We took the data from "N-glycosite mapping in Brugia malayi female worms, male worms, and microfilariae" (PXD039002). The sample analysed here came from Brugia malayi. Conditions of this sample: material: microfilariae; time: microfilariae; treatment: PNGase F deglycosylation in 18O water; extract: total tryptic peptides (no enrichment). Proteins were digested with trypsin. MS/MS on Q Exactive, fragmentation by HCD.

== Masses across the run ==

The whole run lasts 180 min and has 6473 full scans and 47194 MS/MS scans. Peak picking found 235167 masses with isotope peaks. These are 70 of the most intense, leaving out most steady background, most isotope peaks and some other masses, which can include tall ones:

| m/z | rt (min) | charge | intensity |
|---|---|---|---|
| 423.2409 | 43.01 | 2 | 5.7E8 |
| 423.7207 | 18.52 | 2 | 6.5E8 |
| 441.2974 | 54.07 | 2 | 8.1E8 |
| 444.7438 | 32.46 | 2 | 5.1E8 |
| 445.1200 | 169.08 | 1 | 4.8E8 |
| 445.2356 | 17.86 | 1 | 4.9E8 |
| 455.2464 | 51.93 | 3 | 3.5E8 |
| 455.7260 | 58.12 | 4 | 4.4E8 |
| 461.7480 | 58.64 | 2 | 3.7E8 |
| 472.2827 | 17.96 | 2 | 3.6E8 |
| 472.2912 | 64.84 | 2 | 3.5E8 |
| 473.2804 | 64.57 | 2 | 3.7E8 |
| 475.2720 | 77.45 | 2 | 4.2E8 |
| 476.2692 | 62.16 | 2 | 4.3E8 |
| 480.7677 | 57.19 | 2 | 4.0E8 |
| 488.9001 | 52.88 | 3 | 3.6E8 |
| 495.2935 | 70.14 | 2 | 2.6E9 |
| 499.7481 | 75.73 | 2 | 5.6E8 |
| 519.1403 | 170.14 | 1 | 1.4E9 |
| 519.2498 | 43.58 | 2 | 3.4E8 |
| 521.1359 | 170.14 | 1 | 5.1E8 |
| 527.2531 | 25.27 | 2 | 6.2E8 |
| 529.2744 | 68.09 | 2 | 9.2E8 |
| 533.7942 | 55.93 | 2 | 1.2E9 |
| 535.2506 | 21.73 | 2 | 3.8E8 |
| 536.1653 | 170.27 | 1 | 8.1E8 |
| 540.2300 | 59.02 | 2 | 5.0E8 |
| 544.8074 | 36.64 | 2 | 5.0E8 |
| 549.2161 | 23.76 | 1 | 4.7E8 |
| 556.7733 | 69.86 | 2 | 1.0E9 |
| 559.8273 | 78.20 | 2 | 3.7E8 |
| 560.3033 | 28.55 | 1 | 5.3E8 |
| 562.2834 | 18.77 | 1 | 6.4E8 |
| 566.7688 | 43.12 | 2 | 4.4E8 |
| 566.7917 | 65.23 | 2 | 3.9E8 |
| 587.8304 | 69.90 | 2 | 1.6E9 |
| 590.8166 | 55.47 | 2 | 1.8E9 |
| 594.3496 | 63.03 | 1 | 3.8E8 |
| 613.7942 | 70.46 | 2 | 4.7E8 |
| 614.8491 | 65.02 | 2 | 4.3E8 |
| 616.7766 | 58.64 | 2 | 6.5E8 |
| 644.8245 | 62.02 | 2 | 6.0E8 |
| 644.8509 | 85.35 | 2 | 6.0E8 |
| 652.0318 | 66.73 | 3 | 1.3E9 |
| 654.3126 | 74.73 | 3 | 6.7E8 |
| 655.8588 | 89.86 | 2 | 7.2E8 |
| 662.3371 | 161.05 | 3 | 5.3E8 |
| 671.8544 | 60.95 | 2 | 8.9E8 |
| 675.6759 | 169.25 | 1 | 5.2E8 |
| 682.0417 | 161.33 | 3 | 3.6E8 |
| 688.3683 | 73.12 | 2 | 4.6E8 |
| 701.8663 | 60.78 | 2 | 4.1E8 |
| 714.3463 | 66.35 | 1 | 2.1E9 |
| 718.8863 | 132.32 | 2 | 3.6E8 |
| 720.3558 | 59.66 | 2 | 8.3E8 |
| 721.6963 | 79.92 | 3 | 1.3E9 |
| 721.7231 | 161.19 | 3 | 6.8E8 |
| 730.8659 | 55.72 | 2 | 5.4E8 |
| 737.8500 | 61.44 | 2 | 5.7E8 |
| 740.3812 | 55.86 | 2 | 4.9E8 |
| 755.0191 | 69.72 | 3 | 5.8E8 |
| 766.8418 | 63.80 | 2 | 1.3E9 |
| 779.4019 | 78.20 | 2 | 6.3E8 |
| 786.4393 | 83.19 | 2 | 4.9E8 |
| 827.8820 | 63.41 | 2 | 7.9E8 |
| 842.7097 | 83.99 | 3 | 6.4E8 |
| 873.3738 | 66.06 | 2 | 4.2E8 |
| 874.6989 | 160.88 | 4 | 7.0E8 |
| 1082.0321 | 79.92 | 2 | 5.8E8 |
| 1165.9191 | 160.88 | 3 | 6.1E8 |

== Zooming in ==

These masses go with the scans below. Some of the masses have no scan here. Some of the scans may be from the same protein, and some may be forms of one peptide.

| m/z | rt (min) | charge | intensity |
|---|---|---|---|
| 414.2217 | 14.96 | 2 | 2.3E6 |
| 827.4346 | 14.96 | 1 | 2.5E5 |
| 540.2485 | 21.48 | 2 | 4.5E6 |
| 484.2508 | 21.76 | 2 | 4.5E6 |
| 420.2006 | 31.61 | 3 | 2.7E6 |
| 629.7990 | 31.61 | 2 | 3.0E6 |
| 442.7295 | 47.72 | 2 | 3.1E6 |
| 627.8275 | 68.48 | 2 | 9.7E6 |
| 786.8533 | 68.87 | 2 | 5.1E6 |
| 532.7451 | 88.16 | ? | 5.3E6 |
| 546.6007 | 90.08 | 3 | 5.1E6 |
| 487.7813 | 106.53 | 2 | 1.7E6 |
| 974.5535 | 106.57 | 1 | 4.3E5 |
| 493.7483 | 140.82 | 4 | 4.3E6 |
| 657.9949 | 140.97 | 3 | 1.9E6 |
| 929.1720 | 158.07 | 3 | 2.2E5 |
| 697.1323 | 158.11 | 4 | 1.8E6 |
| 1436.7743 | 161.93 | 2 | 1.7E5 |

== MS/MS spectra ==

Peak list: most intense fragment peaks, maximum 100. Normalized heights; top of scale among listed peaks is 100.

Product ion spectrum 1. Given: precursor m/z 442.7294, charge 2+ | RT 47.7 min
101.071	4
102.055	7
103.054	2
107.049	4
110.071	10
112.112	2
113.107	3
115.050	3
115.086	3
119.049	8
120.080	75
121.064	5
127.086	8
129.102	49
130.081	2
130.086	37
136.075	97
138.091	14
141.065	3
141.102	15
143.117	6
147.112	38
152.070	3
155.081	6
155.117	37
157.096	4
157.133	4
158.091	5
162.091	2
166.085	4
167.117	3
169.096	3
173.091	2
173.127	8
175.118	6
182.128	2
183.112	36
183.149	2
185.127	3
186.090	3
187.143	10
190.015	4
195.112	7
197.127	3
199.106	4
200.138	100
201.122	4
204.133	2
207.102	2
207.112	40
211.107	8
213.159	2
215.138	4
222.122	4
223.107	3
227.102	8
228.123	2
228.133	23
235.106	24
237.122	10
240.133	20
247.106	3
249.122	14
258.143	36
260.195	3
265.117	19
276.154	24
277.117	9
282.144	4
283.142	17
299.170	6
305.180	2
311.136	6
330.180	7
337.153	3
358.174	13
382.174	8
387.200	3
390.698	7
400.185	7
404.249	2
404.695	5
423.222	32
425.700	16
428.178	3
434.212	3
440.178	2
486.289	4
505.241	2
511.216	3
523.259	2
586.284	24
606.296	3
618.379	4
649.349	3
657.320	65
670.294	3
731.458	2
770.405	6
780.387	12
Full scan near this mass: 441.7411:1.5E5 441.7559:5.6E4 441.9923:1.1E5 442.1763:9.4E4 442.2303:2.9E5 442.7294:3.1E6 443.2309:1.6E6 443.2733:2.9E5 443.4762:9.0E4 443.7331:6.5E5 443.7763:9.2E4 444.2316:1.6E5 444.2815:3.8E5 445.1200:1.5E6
Peaks accounted for:
147.112 → y(1)
276.154 → y(2)
423.222 → y(3)
586.284 → y(4)
657.320 → y(5)
770.405 → y(6)
228.133 → b(2)
299.170 → b(3)
129.102 → y(1)-18
130.086 → y(1)-17
258.143 → y(2)-18
211.107 → b(2)-17
282.144 → b(3)-17
200.138 → a(2)
434.212 → p-17(2+)
157.133 → LA-28 internal
185.127 → LA internal
207.112 → AY-28 internal
235.106 → AY internal
249.122 → FE-28 internal
277.117 → FE internal
283.142 → YF-28 internal
311.136 → YF internal
382.174 → AYF internal
440.178 → YFE internal
511.216 → AYFE internal
102.055 → immonium E
120.080 → immonium F
136.075 → immonium Y
Proposed peptide: NLAYFEK
Estimated confidence: very high
Could also be: none

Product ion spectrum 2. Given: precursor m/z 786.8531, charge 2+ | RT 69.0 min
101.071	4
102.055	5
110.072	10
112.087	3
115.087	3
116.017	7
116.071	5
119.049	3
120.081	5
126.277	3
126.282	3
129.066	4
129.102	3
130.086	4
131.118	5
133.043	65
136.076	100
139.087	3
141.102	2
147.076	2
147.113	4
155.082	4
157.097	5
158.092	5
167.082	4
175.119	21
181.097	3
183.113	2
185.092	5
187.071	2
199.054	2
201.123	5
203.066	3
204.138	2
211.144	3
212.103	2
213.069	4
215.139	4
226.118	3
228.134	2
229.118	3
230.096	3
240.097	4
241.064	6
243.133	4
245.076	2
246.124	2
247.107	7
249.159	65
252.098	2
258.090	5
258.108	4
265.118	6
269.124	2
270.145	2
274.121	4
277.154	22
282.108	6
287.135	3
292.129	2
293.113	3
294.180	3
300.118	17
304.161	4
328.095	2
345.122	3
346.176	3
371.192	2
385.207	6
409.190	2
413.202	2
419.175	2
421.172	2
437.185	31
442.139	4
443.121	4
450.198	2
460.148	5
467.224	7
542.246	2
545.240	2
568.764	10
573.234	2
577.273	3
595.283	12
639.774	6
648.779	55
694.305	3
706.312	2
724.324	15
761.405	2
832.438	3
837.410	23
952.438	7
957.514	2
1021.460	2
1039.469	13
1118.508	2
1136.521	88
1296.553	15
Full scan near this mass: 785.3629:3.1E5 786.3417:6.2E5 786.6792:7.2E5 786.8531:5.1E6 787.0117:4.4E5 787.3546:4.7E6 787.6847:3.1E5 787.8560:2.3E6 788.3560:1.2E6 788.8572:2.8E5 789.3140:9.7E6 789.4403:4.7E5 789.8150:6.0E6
Peaks accounted for:
175.119 → y(1)
304.161 → y(2)
467.224 → y(3)
595.283 → y(4)
724.324 → y(5)
837.410 → y(6)
952.438 → y(7)
1039.469 → y(8)
1136.521 → y(9)
568.764 → y(9)(2+)
1296.553 → y(10)
648.779 → y(10)(2+)
277.154 → b(2)
437.185 → b(3)
158.092 → y(1)-17
287.135 → y(2)-17
450.198 → y(3)-17
577.273 → y(4)-18
706.312 → y(5)-18
1021.460 → y(8)-18
1118.508 → y(9)-18
639.774 → y(10)-18(2+)
419.175 → b(3)-18
249.159 → a(2)
409.190 → a(3)
157.097 → PS-28 internal
167.082 → PS-18 internal
185.092 → PS internal
201.123 → DI-28 internal
203.066 → SD internal
215.139 → IE-28 internal
229.118 → DI internal
230.096 → C[Carbamidomethyl]P-28 internal
240.097 → EQ-18 internal
243.133 → IE internal
258.090 → C[Carbamidomethyl]P internal
258.108 → EQ internal
265.118 → YE-28 internal
274.121 → LC[Carbamidomethyl] internal
282.108 → PSD-18 internal
292.129 → QY internal
293.113 → YE internal
300.118 → PSD internal
345.122 → C[Carbamidomethyl]PS internal
371.192 → IEQ internal
413.202 → PSDI internal
421.172 → EQY internal
460.148 → C[Carbamidomethyl]PSD internal
542.246 → PSDIE internal
101.071 → immonium Q
102.055 → immonium E
112.087 → immonium R-17
133.043 → immonium C(cam)
136.076 → immonium Y
Proposed peptide: YLC[Carbamidomethyl]PSDIEQYER
Estimated confidence: very high
Could also be: none

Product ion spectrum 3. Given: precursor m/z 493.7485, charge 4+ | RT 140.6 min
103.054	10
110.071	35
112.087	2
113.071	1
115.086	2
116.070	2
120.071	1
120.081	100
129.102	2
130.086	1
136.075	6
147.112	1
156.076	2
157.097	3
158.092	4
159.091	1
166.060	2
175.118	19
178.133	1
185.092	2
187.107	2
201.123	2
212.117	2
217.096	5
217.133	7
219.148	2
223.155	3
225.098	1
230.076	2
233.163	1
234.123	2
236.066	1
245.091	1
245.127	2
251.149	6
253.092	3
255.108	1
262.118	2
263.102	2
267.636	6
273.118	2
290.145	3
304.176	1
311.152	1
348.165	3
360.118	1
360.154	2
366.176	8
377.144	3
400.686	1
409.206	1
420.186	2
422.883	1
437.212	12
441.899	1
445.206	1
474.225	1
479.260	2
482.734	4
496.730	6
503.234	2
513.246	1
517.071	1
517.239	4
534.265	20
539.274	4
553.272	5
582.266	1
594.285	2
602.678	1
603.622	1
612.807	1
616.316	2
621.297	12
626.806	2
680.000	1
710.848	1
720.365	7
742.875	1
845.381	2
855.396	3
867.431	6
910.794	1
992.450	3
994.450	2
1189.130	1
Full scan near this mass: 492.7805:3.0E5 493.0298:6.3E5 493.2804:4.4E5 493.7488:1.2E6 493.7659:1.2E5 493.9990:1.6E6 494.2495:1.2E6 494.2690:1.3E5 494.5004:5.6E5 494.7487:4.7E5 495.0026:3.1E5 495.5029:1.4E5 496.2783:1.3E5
Peaks accounted for:
175.118 → y(1)
290.145 → y(2)
437.212 → y(3)
534.265 → y(4)
267.636 → y(4)(2+)
621.297 → y(5)
311.152 → y(5)(2+)
720.365 → y(6)
867.431 → y(7)
262.118 → b(2)
377.144 → b(3)
855.396 → b(7)
992.450 → b(8)
496.730 → b(8)(2+)
553.272 → b(9)(2+)
626.806 → b(10)(2+)
158.092 → y(1)-17
273.118 → y(2)-17
420.186 → y(3)-17
517.239 → y(4)-17
245.091 → b(2)-17
360.118 → b(3)-17
710.848 → b(12)-18(2+)
234.123 → a(2)
157.097 → SP-28 internal
185.092 → SP internal
187.107 → VS internal
217.133 → PF-28 internal
223.155 → IH-28 internal
225.098 → DH-28 internal
230.076 → ND internal
245.127 → PF internal
251.149 → IH internal
253.092 → DH internal
263.102 → FD internal
360.154 → PFD internal
366.176 → DIH internal
479.260 → DIHL internal
503.234 → HLDH internal
513.246 → DHIF internal
110.071 → immonium H
112.087 → immonium R-17
120.081 → immonium F
Proposed peptide: FNDIHLDHIFVSPFDR
Estimated confidence: very high
Could also be: none

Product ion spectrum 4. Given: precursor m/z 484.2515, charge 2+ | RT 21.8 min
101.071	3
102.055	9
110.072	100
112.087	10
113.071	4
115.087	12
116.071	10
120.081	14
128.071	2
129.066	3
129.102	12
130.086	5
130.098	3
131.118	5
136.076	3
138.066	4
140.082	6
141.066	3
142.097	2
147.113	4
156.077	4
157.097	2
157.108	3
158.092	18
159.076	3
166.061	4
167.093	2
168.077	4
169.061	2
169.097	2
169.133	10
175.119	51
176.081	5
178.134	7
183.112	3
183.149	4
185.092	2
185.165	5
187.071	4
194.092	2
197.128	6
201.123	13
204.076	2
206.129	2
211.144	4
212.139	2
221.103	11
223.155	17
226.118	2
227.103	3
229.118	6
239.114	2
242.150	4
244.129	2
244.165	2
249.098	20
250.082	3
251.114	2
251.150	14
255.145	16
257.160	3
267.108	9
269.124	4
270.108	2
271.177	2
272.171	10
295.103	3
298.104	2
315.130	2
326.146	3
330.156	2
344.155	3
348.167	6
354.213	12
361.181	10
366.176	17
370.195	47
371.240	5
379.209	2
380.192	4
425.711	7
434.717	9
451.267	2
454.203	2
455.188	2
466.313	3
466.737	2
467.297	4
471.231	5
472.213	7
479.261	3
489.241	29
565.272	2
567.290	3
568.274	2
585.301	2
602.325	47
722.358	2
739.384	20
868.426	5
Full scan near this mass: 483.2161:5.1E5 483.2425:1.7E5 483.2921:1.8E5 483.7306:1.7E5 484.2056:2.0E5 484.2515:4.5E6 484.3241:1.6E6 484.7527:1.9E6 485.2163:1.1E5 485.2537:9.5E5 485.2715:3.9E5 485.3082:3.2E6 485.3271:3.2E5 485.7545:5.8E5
Peaks accounted for:
175.119 → y(1)
361.181 → y(3)
489.241 → y(4)
602.325 → y(5)
739.384 → y(6)
370.195 → y(6)(2+)
868.426 → y(7)
434.717 → y(7)(2+)
229.118 → b(2)
366.176 → b(3)
479.261 → b(4)
157.108 → y(1)-18
158.092 → y(1)-17
344.155 → y(3)-17
471.231 → y(4)-18
472.213 → y(4)-17
585.301 → y(5)-17
722.358 → y(6)-17
425.711 → y(7)-18(2+)
348.167 → b(3)-18
201.123 → a(2)
451.267 → a(4)
159.076 → GE-28 internal
169.061 → GE-18 internal
187.071 → GE internal
223.155 → HL-28 internal
239.114 → EH-28 internal
242.150 → LQ internal
249.098 → EH-18 internal
251.150 → HL internal
267.108 → EH internal
315.130 → QGE internal
379.209 → HLQ internal
380.192 → EHL internal
101.071 → immonium Q
102.055 → immonium E
110.072 → immonium H
112.087 → immonium R-17
Proposed peptide: VEHLQGER
Estimated confidence: very high
Could also be: none

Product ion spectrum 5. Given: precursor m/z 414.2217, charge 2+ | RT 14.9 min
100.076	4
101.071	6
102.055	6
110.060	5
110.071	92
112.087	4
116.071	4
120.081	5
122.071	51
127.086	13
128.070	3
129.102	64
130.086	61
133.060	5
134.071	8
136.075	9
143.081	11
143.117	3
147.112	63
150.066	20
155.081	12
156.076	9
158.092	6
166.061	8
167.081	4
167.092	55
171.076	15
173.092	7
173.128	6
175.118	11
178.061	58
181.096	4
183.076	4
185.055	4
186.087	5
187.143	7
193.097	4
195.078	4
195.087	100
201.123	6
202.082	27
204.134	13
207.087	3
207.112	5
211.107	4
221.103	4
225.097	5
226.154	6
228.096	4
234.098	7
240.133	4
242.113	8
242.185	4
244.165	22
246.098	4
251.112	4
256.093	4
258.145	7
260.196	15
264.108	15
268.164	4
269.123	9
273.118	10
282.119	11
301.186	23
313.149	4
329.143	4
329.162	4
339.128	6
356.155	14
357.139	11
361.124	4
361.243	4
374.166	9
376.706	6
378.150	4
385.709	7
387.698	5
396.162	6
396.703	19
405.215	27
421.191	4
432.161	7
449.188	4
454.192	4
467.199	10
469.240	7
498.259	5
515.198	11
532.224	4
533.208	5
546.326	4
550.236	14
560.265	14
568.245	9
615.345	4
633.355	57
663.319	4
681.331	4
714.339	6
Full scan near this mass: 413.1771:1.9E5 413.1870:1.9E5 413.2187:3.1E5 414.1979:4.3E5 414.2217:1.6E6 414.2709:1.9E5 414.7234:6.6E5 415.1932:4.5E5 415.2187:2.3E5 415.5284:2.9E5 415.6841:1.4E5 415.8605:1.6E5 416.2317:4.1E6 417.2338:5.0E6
Peaks accounted for:
147.112 → y(1)
260.196 → y(2)
361.243 → y(3)
546.326 → y(5)
633.355 → y(6)
385.709 → y(7)(2+)
195.087 → b(2)
282.119 → b(3)
396.162 → b(4)
467.199 → b(5)
568.245 → b(6)
681.331 → b(7)
129.102 → y(1)-18
130.086 → y(1)-17
242.185 → y(2)-18
615.345 → y(6)-18
376.706 → y(7)-18(2+)
264.108 → b(3)-18
378.150 → b(4)-18
449.188 → b(5)-18
225.097 → b(5)-18(2+)
550.236 → b(6)-18
663.319 → b(7)-18
167.092 → a(2)
405.215 → p-18(2+)
155.081 → AT-18 internal
158.092 → NA-28 internal
173.092 → AT internal
186.087 → NA internal
202.082 → SN internal
273.118 → SNA internal
374.166 → SNAT internal
110.071 → immonium H
Proposed peptide: GHSNATIK
Estimated confidence: very high
Could also be: none

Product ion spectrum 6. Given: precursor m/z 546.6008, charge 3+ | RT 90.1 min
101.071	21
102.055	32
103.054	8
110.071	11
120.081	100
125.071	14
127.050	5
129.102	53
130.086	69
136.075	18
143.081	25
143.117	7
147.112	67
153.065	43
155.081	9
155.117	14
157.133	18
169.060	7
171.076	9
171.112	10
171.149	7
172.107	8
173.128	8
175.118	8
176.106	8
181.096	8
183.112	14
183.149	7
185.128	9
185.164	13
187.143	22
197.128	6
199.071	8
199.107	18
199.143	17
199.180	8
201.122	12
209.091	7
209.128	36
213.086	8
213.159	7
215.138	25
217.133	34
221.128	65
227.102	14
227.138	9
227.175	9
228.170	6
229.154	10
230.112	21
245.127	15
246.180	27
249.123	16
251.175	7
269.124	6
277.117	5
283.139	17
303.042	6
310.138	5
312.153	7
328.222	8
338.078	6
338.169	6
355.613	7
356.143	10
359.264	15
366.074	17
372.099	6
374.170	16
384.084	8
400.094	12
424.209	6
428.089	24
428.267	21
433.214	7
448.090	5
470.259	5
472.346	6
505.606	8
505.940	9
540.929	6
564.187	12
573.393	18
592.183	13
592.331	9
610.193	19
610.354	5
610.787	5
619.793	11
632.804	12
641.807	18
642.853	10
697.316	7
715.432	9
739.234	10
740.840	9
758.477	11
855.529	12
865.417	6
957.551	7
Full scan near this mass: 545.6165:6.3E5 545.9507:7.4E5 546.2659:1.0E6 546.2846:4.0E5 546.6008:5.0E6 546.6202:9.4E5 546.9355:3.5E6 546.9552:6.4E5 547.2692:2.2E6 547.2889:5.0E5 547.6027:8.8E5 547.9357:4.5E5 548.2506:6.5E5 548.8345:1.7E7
Peaks accounted for: no assignments
Proposed peptide: none found

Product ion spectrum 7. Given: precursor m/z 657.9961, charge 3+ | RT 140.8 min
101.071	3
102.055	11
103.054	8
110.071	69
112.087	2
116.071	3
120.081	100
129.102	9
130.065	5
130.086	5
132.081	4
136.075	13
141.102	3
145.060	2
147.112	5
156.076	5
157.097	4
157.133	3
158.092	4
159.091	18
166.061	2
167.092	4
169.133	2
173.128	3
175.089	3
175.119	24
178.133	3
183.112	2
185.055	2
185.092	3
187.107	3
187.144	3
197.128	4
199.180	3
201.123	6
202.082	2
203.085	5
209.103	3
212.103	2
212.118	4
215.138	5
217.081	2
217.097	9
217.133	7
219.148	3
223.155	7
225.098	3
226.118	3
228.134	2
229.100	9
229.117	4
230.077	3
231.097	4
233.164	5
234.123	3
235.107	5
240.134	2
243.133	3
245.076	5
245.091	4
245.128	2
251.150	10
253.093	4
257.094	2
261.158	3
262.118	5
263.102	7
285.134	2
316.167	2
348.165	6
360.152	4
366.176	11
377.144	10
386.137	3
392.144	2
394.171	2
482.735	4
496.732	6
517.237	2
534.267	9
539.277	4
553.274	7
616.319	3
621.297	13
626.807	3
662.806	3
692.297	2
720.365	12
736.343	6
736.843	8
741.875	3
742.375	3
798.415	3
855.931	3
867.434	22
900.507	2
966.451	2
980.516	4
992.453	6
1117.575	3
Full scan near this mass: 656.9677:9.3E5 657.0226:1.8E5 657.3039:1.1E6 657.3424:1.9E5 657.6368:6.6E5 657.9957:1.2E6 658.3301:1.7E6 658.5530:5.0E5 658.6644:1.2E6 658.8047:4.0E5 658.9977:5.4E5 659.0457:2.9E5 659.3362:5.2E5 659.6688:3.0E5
The same neutral mass as scan 3, at another charge and at about the same time. Shared peaks include that scan's b(8)(2+), b(9)(2+), b(10)(2+), y(1), y(4), y(5), y(6) and y(7).
Peaks accounted for:
175.119 → y(1)
534.267 → y(4)
621.297 → y(5)
720.365 → y(6)
867.434 → y(7)
980.516 → y(8)
1117.575 → y(9)
741.875 → y(12)(2+)
798.415 → y(13)(2+)
855.931 → y(14)(2+)
262.118 → b(2)
377.144 → b(3)
992.453 → b(8)
496.732 → b(8)(2+)
553.274 → b(9)(2+)
626.807 → b(10)(2+)
158.092 → y(1)-17
517.237 → y(4)-17
245.091 → b(2)-17
234.123 → a(2)
157.097 → SP-28 internal
185.092 → SP internal
187.107 → VS internal
201.123 → DI-28 internal
202.082 → ND-28 internal
217.133 → PF-28 internal
223.155 → IH-28 internal
225.098 → DH-28 internal
229.117 → DI internal
230.077 → ND internal
233.164 → IF-28 internal
235.107 → FD-28 internal
245.128 → PF internal
251.150 → IH internal
253.093 → DH internal
261.158 → IF internal
263.102 → FD internal
360.152 → PFD internal
366.176 → DIH internal
110.071 → immonium H
112.087 → immonium R-17
120.081 → immonium F
742.375 → y(12)(2+) M+1
Proposed peptide: FNDIHLDHIFVSPFDR
Estimated confidence: very high
Could also be: none

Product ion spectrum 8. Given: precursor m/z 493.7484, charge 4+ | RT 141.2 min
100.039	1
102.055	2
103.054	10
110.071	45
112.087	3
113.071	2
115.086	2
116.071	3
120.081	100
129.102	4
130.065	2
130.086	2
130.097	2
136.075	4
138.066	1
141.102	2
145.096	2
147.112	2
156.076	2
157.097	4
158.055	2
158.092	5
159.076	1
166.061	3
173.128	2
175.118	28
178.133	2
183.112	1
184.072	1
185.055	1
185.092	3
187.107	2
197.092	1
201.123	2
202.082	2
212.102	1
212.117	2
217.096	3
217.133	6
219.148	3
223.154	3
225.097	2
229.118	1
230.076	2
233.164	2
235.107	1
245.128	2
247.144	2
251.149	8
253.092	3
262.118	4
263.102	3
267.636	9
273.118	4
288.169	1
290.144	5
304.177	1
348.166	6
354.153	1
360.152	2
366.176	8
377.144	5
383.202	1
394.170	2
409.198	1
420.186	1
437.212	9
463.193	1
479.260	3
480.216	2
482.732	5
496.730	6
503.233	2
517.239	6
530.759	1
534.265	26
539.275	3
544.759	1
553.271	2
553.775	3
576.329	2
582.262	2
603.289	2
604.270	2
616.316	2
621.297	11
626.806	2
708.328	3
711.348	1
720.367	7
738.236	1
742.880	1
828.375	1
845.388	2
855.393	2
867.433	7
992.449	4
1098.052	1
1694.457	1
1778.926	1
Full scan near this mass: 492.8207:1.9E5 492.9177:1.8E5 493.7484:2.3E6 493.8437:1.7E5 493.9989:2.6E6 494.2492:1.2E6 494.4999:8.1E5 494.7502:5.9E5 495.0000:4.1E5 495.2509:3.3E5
Same precursor as scan 3. Recurring here: scan 3's y(1), y(2), y(3), y(4), y(4)(2+), y(5), y(6) and y(7).
Peaks accounted for:
175.118 → y(1)
290.144 → y(2)
437.212 → y(3)
534.265 → y(4)
267.636 → y(4)(2+)
621.297 → y(5)
720.367 → y(6)
867.433 → y(7)
262.118 → b(2)
377.144 → b(3)
855.393 → b(7)
992.449 → b(8)
496.730 → b(8)(2+)
553.271 → b(9)(2+)
626.806 → b(10)(2+)
158.092 → y(1)-17
273.118 → y(2)-17
420.186 → y(3)-17
517.239 → y(4)-17
603.289 → y(5)-18
604.270 → y(5)-17
544.759 → b(9)-17(2+)
711.348 → b(12)-17(2+)
157.097 → SP-28 internal
185.092 → SP internal
187.107 → VS internal
201.123 → DI-28 internal
202.082 → ND-28 internal
217.133 → PF-28 internal
219.148 → FV-28 internal
223.154 → IH-28 internal
225.097 → DH-28 internal
229.118 → DI internal
230.076 → ND internal
235.107 → FD-28 internal
245.128 → PF internal
247.144 → FV internal
251.149 → IH internal
253.092 → DH internal
263.102 → FD internal
360.152 → PFD internal
366.176 → DIH internal
479.260 → DIHL internal
480.216 → NDIH internal
503.233 → HLDH internal
110.071 → immonium H
112.087 → immonium R-17
120.081 → immonium F
553.775 → b(9)(2+) M+1
Proposed peptide: FNDIHLDHIFVSPFDR
Estimated confidence: very high
Could also be: none

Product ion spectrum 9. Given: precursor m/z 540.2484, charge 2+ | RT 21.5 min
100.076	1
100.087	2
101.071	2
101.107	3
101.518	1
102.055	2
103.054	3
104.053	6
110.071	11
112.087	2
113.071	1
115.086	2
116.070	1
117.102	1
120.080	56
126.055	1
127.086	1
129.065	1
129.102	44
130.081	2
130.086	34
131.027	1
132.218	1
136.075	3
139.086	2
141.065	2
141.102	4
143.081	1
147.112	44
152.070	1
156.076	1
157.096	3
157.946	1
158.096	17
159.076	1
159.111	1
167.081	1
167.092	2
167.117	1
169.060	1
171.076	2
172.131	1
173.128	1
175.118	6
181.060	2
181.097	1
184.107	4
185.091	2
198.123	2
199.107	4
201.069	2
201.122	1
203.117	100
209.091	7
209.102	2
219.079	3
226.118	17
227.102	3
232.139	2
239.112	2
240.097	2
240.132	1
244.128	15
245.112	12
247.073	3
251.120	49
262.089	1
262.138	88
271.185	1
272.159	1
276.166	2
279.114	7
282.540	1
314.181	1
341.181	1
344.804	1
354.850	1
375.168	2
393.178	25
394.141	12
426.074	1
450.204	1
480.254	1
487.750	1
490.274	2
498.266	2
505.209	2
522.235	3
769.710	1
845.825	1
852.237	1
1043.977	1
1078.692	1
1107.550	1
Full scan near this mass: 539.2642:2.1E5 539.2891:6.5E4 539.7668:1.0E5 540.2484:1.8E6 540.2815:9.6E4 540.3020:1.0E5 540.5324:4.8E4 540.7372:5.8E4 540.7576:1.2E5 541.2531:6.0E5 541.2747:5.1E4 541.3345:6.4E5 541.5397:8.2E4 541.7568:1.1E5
Peaks accounted for: no assignments
Proposed peptide: not identified

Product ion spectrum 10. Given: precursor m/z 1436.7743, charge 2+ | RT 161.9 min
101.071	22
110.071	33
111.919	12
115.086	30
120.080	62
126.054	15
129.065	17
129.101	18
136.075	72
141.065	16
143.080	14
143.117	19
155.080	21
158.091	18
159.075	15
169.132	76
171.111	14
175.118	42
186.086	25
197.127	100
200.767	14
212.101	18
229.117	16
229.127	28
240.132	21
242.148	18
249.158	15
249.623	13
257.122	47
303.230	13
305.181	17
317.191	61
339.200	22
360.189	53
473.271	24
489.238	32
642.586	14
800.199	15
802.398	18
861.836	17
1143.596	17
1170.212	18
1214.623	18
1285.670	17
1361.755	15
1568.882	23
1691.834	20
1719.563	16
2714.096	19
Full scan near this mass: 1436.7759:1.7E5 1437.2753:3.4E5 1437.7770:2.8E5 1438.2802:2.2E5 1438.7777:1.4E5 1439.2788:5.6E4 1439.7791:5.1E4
Peaks accounted for: no assignments
Proposed peptide: unidentified

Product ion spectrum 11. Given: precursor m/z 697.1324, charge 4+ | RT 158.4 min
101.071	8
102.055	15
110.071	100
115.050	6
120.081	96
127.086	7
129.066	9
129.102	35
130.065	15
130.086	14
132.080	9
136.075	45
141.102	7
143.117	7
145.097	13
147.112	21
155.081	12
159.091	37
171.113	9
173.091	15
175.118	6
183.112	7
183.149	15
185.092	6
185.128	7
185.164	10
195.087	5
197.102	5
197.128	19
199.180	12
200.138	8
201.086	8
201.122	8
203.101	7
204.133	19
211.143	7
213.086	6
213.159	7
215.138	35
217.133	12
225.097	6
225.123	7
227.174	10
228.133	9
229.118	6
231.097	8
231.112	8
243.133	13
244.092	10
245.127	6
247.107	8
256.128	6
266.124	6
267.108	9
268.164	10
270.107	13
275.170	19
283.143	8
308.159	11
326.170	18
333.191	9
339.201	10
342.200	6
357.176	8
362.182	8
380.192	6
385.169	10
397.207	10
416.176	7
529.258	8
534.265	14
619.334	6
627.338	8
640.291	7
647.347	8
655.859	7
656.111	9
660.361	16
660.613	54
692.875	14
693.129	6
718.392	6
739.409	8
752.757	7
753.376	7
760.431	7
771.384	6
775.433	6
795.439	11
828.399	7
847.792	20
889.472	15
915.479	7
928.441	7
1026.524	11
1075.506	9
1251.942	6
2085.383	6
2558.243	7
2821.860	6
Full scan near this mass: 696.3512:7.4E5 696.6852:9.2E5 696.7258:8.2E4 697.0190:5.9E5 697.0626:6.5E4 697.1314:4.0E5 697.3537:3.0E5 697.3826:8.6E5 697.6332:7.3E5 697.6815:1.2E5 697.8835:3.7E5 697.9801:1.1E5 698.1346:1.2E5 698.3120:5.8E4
Peaks accounted for:
147.112 → y(1)
333.191 → y(2)
534.265 → y(5)
647.347 → y(6)
760.431 → y(7)
889.472 → y(8)
1026.524 → y(9)
739.409 → y(14)(2+)
915.479 → y(18)(2+)
847.792 → y(25)(3+)
660.361 → y(26)(4+)
245.127 → b(2)
619.334 → b(12)(2+)
129.102 → y(1)-18
130.086 → y(1)-17
217.133 → a(2)
692.875 → p-17(4+)
228.133 → LGG internal
256.128 → PGT internal
266.124 → HGA internal
268.164 → PIG internal
339.201 → GAPI internal
342.200 → EVL internal
362.182 → IHE-18 internal
380.192 → IHE internal
385.169 → PGTE internal
102.055 → immonium E
110.071 → immonium H
120.081 → immonium F
159.091 → immonium W
693.129 → p-17(4+) M+1
Proposed peptide: FPGTEVLLVSHGAPIGAIHELLGGSWK
Estimated confidence: high
Could also be: none

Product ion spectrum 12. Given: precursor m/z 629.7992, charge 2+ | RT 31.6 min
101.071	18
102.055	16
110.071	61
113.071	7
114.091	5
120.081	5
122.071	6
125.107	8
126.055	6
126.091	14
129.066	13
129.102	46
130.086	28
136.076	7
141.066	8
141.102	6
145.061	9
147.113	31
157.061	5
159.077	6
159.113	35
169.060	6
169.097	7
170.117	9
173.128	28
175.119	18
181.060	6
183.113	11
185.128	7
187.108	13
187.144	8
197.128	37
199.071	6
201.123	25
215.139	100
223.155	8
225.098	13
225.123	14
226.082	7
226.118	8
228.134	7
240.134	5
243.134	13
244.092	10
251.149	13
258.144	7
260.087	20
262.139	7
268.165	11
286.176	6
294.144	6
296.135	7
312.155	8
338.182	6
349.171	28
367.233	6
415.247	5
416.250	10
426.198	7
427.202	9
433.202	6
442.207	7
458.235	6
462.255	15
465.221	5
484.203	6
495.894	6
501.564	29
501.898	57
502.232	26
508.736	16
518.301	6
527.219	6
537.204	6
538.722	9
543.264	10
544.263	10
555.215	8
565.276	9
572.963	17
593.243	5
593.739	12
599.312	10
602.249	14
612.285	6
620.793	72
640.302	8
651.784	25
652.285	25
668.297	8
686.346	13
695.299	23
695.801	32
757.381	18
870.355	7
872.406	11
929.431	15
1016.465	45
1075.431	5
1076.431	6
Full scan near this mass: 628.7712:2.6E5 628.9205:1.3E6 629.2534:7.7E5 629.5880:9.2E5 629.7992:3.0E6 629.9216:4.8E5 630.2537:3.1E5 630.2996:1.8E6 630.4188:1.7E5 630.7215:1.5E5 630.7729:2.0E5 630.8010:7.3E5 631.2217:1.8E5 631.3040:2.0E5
Peaks accounted for:
147.113 → y(1)
262.139 → y(2)
349.171 → y(3)
462.255 → y(4)
599.312 → y(5)
686.346 → y(6)
757.381 → y(7)
872.406 → y(8)
929.431 → y(9)
465.221 → y(9)(2+)
1016.465 → y(10)
508.736 → y(10)(2+)
565.276 → y(11)(2+)
243.134 → b(2)
129.102 → y(1)-18
130.086 → y(1)-17
225.123 → b(2)-18
312.155 → b(3)-18
484.203 → b(5)-18
102.055 → a(1)
215.139 → a(2)
620.793 → p-18(2+)
240.134 → LSG-18 internal
244.092 → GDA internal
258.144 → LSG internal
260.087 → SGD internal
296.135 → ASH internal
338.182 → SHL internal
110.071 → immonium H
Proposed peptide: ELSGDASHLSDK
Estimated confidence: very high
Could also be: none

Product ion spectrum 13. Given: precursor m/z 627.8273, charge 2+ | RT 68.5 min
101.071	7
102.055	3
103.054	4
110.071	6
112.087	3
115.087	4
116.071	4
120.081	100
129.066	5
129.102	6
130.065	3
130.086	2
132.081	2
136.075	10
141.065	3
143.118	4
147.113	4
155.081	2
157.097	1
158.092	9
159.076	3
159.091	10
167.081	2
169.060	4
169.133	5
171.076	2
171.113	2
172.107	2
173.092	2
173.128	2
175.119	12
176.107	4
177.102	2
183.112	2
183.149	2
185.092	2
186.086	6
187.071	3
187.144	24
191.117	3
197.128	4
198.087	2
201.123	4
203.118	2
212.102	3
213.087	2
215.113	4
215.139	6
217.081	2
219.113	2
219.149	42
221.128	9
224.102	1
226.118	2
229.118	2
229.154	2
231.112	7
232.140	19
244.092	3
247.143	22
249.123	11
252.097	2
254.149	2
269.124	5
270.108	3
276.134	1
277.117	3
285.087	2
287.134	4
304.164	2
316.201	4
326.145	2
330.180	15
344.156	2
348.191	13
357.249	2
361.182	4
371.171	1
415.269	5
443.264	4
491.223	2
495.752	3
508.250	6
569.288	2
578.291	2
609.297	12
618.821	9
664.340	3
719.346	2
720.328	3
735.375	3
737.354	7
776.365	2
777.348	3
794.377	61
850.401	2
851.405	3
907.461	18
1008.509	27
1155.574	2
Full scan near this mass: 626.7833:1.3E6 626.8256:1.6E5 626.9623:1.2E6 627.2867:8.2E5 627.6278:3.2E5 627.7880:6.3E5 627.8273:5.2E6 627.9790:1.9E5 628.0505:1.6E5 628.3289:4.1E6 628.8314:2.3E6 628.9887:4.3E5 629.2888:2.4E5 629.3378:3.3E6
Peaks accounted for:
175.119 → y(1)
232.140 → y(2)
361.182 → y(3)
508.250 → y(4)
609.297 → y(5)
737.354 → y(6)
794.377 → y(7)
907.461 → y(8)
1008.509 → y(9)
1155.574 → y(10)
578.291 → y(10)(2+)
247.143 → b(2)
348.191 → b(3)
158.092 → y(1)-17
215.113 → y(2)-17
344.156 → y(3)-17
491.223 → y(4)-17
719.346 → y(6)-18
720.328 → y(6)-17
776.365 → y(7)-18
777.348 → y(7)-17
495.752 → y(9)-18(2+)
569.288 → y(10)-18(2+)
330.180 → b(3)-18
443.264 → b(4)-18
219.149 → a(2)
618.821 → p-18(2+)
143.118 → IG-28 internal
159.076 → EG-28 internal
169.060 → EG-18 internal
171.113 → IG internal
186.086 → GQ internal
187.071 → EG internal
187.144 → TI-28 internal
197.128 → TI-18 internal
215.139 → TI internal
221.128 → FT-28 internal
231.112 → FT-18 internal
249.123 → FT internal
269.124 → GQT-18 internal
277.117 → FE internal
287.134 → GQT internal
101.071 → immonium Q
102.055 → immonium E
112.087 → immonium R-17
120.081 → immonium F
Proposed peptide: VFTIGQTFEGR
Estimated confidence: very high
Could also be: none

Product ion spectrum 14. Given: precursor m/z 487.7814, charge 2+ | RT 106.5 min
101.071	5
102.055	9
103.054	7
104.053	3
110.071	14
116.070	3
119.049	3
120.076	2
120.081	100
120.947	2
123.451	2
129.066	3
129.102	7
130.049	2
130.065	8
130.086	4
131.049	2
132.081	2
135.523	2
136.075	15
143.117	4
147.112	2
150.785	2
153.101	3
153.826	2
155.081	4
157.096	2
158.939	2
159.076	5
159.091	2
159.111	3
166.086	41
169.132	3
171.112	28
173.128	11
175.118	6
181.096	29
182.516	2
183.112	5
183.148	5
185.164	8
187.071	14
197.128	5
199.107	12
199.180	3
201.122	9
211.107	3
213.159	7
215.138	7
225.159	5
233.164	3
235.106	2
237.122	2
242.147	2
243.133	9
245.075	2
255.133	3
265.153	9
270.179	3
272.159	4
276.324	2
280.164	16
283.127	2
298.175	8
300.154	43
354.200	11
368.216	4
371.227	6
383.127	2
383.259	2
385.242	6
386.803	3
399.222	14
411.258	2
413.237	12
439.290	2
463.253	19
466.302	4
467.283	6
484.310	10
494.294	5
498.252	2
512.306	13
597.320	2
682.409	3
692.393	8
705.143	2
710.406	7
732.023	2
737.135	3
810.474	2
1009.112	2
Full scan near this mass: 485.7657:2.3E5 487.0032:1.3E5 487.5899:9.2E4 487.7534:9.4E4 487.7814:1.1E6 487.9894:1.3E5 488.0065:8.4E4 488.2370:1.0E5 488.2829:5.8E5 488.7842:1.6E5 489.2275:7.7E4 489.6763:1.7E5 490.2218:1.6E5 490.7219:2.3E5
Peaks accounted for:
166.086 → y(1)
265.153 → y(2)
463.253 → y(4)
171.112 → b(2)
300.154 → b(3)
413.237 → b(4)
512.306 → b(5)
710.406 → b(7)
153.101 → b(2)-18
494.294 → b(5)-18
692.393 → b(7)-18
143.117 → a(2)
272.159 → a(3)
385.242 → a(4)
484.310 → a(5)
682.409 → a(7)
159.076 → GE-28 internal
169.132 → VP-28 internal
173.128 → TV-28 internal
181.096 → PT-18 internal
183.112 → TV-18 internal
185.164 → LV-28 internal
187.071 → GE internal
197.128 → VP internal
199.107 → PT internal
201.122 → TV internal
213.159 → LV internal
215.138 → EL-28 internal
243.133 → EL internal
280.164 → VPT-18 internal
298.175 → VPT internal
399.222 → GELV internal
411.258 → LVPT internal
102.055 → immonium E
120.081 → immonium F
Proposed peptide: LGELVPTVF
Estimated confidence: very high
Could also be: none

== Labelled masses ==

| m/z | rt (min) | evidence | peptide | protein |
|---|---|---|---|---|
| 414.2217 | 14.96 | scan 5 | GHSNATIK | Phosphoglycerate mutase family protein (A0A4E9FJB8) |
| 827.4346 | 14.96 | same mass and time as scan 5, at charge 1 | GHSNATIK | Phosphoglycerate mutase family protein (A0A4E9FJB8) |
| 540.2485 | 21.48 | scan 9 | unlabelled | - |
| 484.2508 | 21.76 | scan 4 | VEHLQGER | NADH dehydrogenase [ubiquinone] 1 beta subcomplex subunit 5, mitochondrial (A0A0H5S340) |
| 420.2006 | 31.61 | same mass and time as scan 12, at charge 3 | ELSGDASHLSDK | Phosphoglycerate mutase family protein (A0A4E9FJB8) |
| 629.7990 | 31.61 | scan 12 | ELSGDASHLSDK | Phosphoglycerate mutase family protein (A0A4E9FJB8) |
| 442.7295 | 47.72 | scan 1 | NLAYFEK | NADH dehydrogenase [ubiquinone] 1 beta subcomplex subunit 5, mitochondrial (A0A0H5S340) |
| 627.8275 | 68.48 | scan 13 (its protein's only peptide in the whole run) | VFTIGQTFEGR | Peptidase_M14 domain-containing protein (A0A4E9FK49) (rests on one peptide) |
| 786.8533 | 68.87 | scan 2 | YLC[Carbamidomethyl]PSDIEQYER | NADH dehydrogenase [ubiquinone] 1 beta subcomplex subunit 5, mitochondrial (A0A0H5S340) |
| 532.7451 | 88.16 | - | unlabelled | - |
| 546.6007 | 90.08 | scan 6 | unlabelled | - |
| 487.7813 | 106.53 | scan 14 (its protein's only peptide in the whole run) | LGELVPTVF | Bma-ubxn-2 (rests on one peptide) |
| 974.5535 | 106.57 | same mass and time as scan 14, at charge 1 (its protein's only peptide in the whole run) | LGELVPTVF | Bma-ubxn-2 (rests on one peptide) |
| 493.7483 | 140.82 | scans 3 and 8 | FNDIHLDHIFVSPFDR | Phosphoglycerate mutase family protein (A0A4E9FJB8) |
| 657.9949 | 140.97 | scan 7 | FNDIHLDHIFVSPFDR | Phosphoglycerate mutase family protein (A0A4E9FJB8) |
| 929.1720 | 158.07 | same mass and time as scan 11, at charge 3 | FPGTEVLLVSHGAPIGAIHELLGGSWK | Phosphoglycerate mutase family protein (A0A4E9FJB8) |
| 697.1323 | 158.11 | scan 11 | FPGTEVLLVSHGAPIGAIHELLGGSWK | Phosphoglycerate mutase family protein (A0A4E9FJB8) |
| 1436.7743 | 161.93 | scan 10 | unlabelled | - |

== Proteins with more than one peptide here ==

- Scans 1, 2 and 4: 3 peptides of NADH dehydrogenase [ubiquinone] 1 beta subcomplex subunit 5, mitochondrial (Bm2385, A0A0H5S340). These scans cover residues 101-119 and 133-140 of its 173 residues.
- Scans 3, 5, 7, 8, 11 and 12: 4 peptides of Phosphoglycerate mutase family protein (Bm6322, A0A4E9FJB8). These scans cover residues 53-68, 79-86, 154-180 and 201-212 of its 218 residues.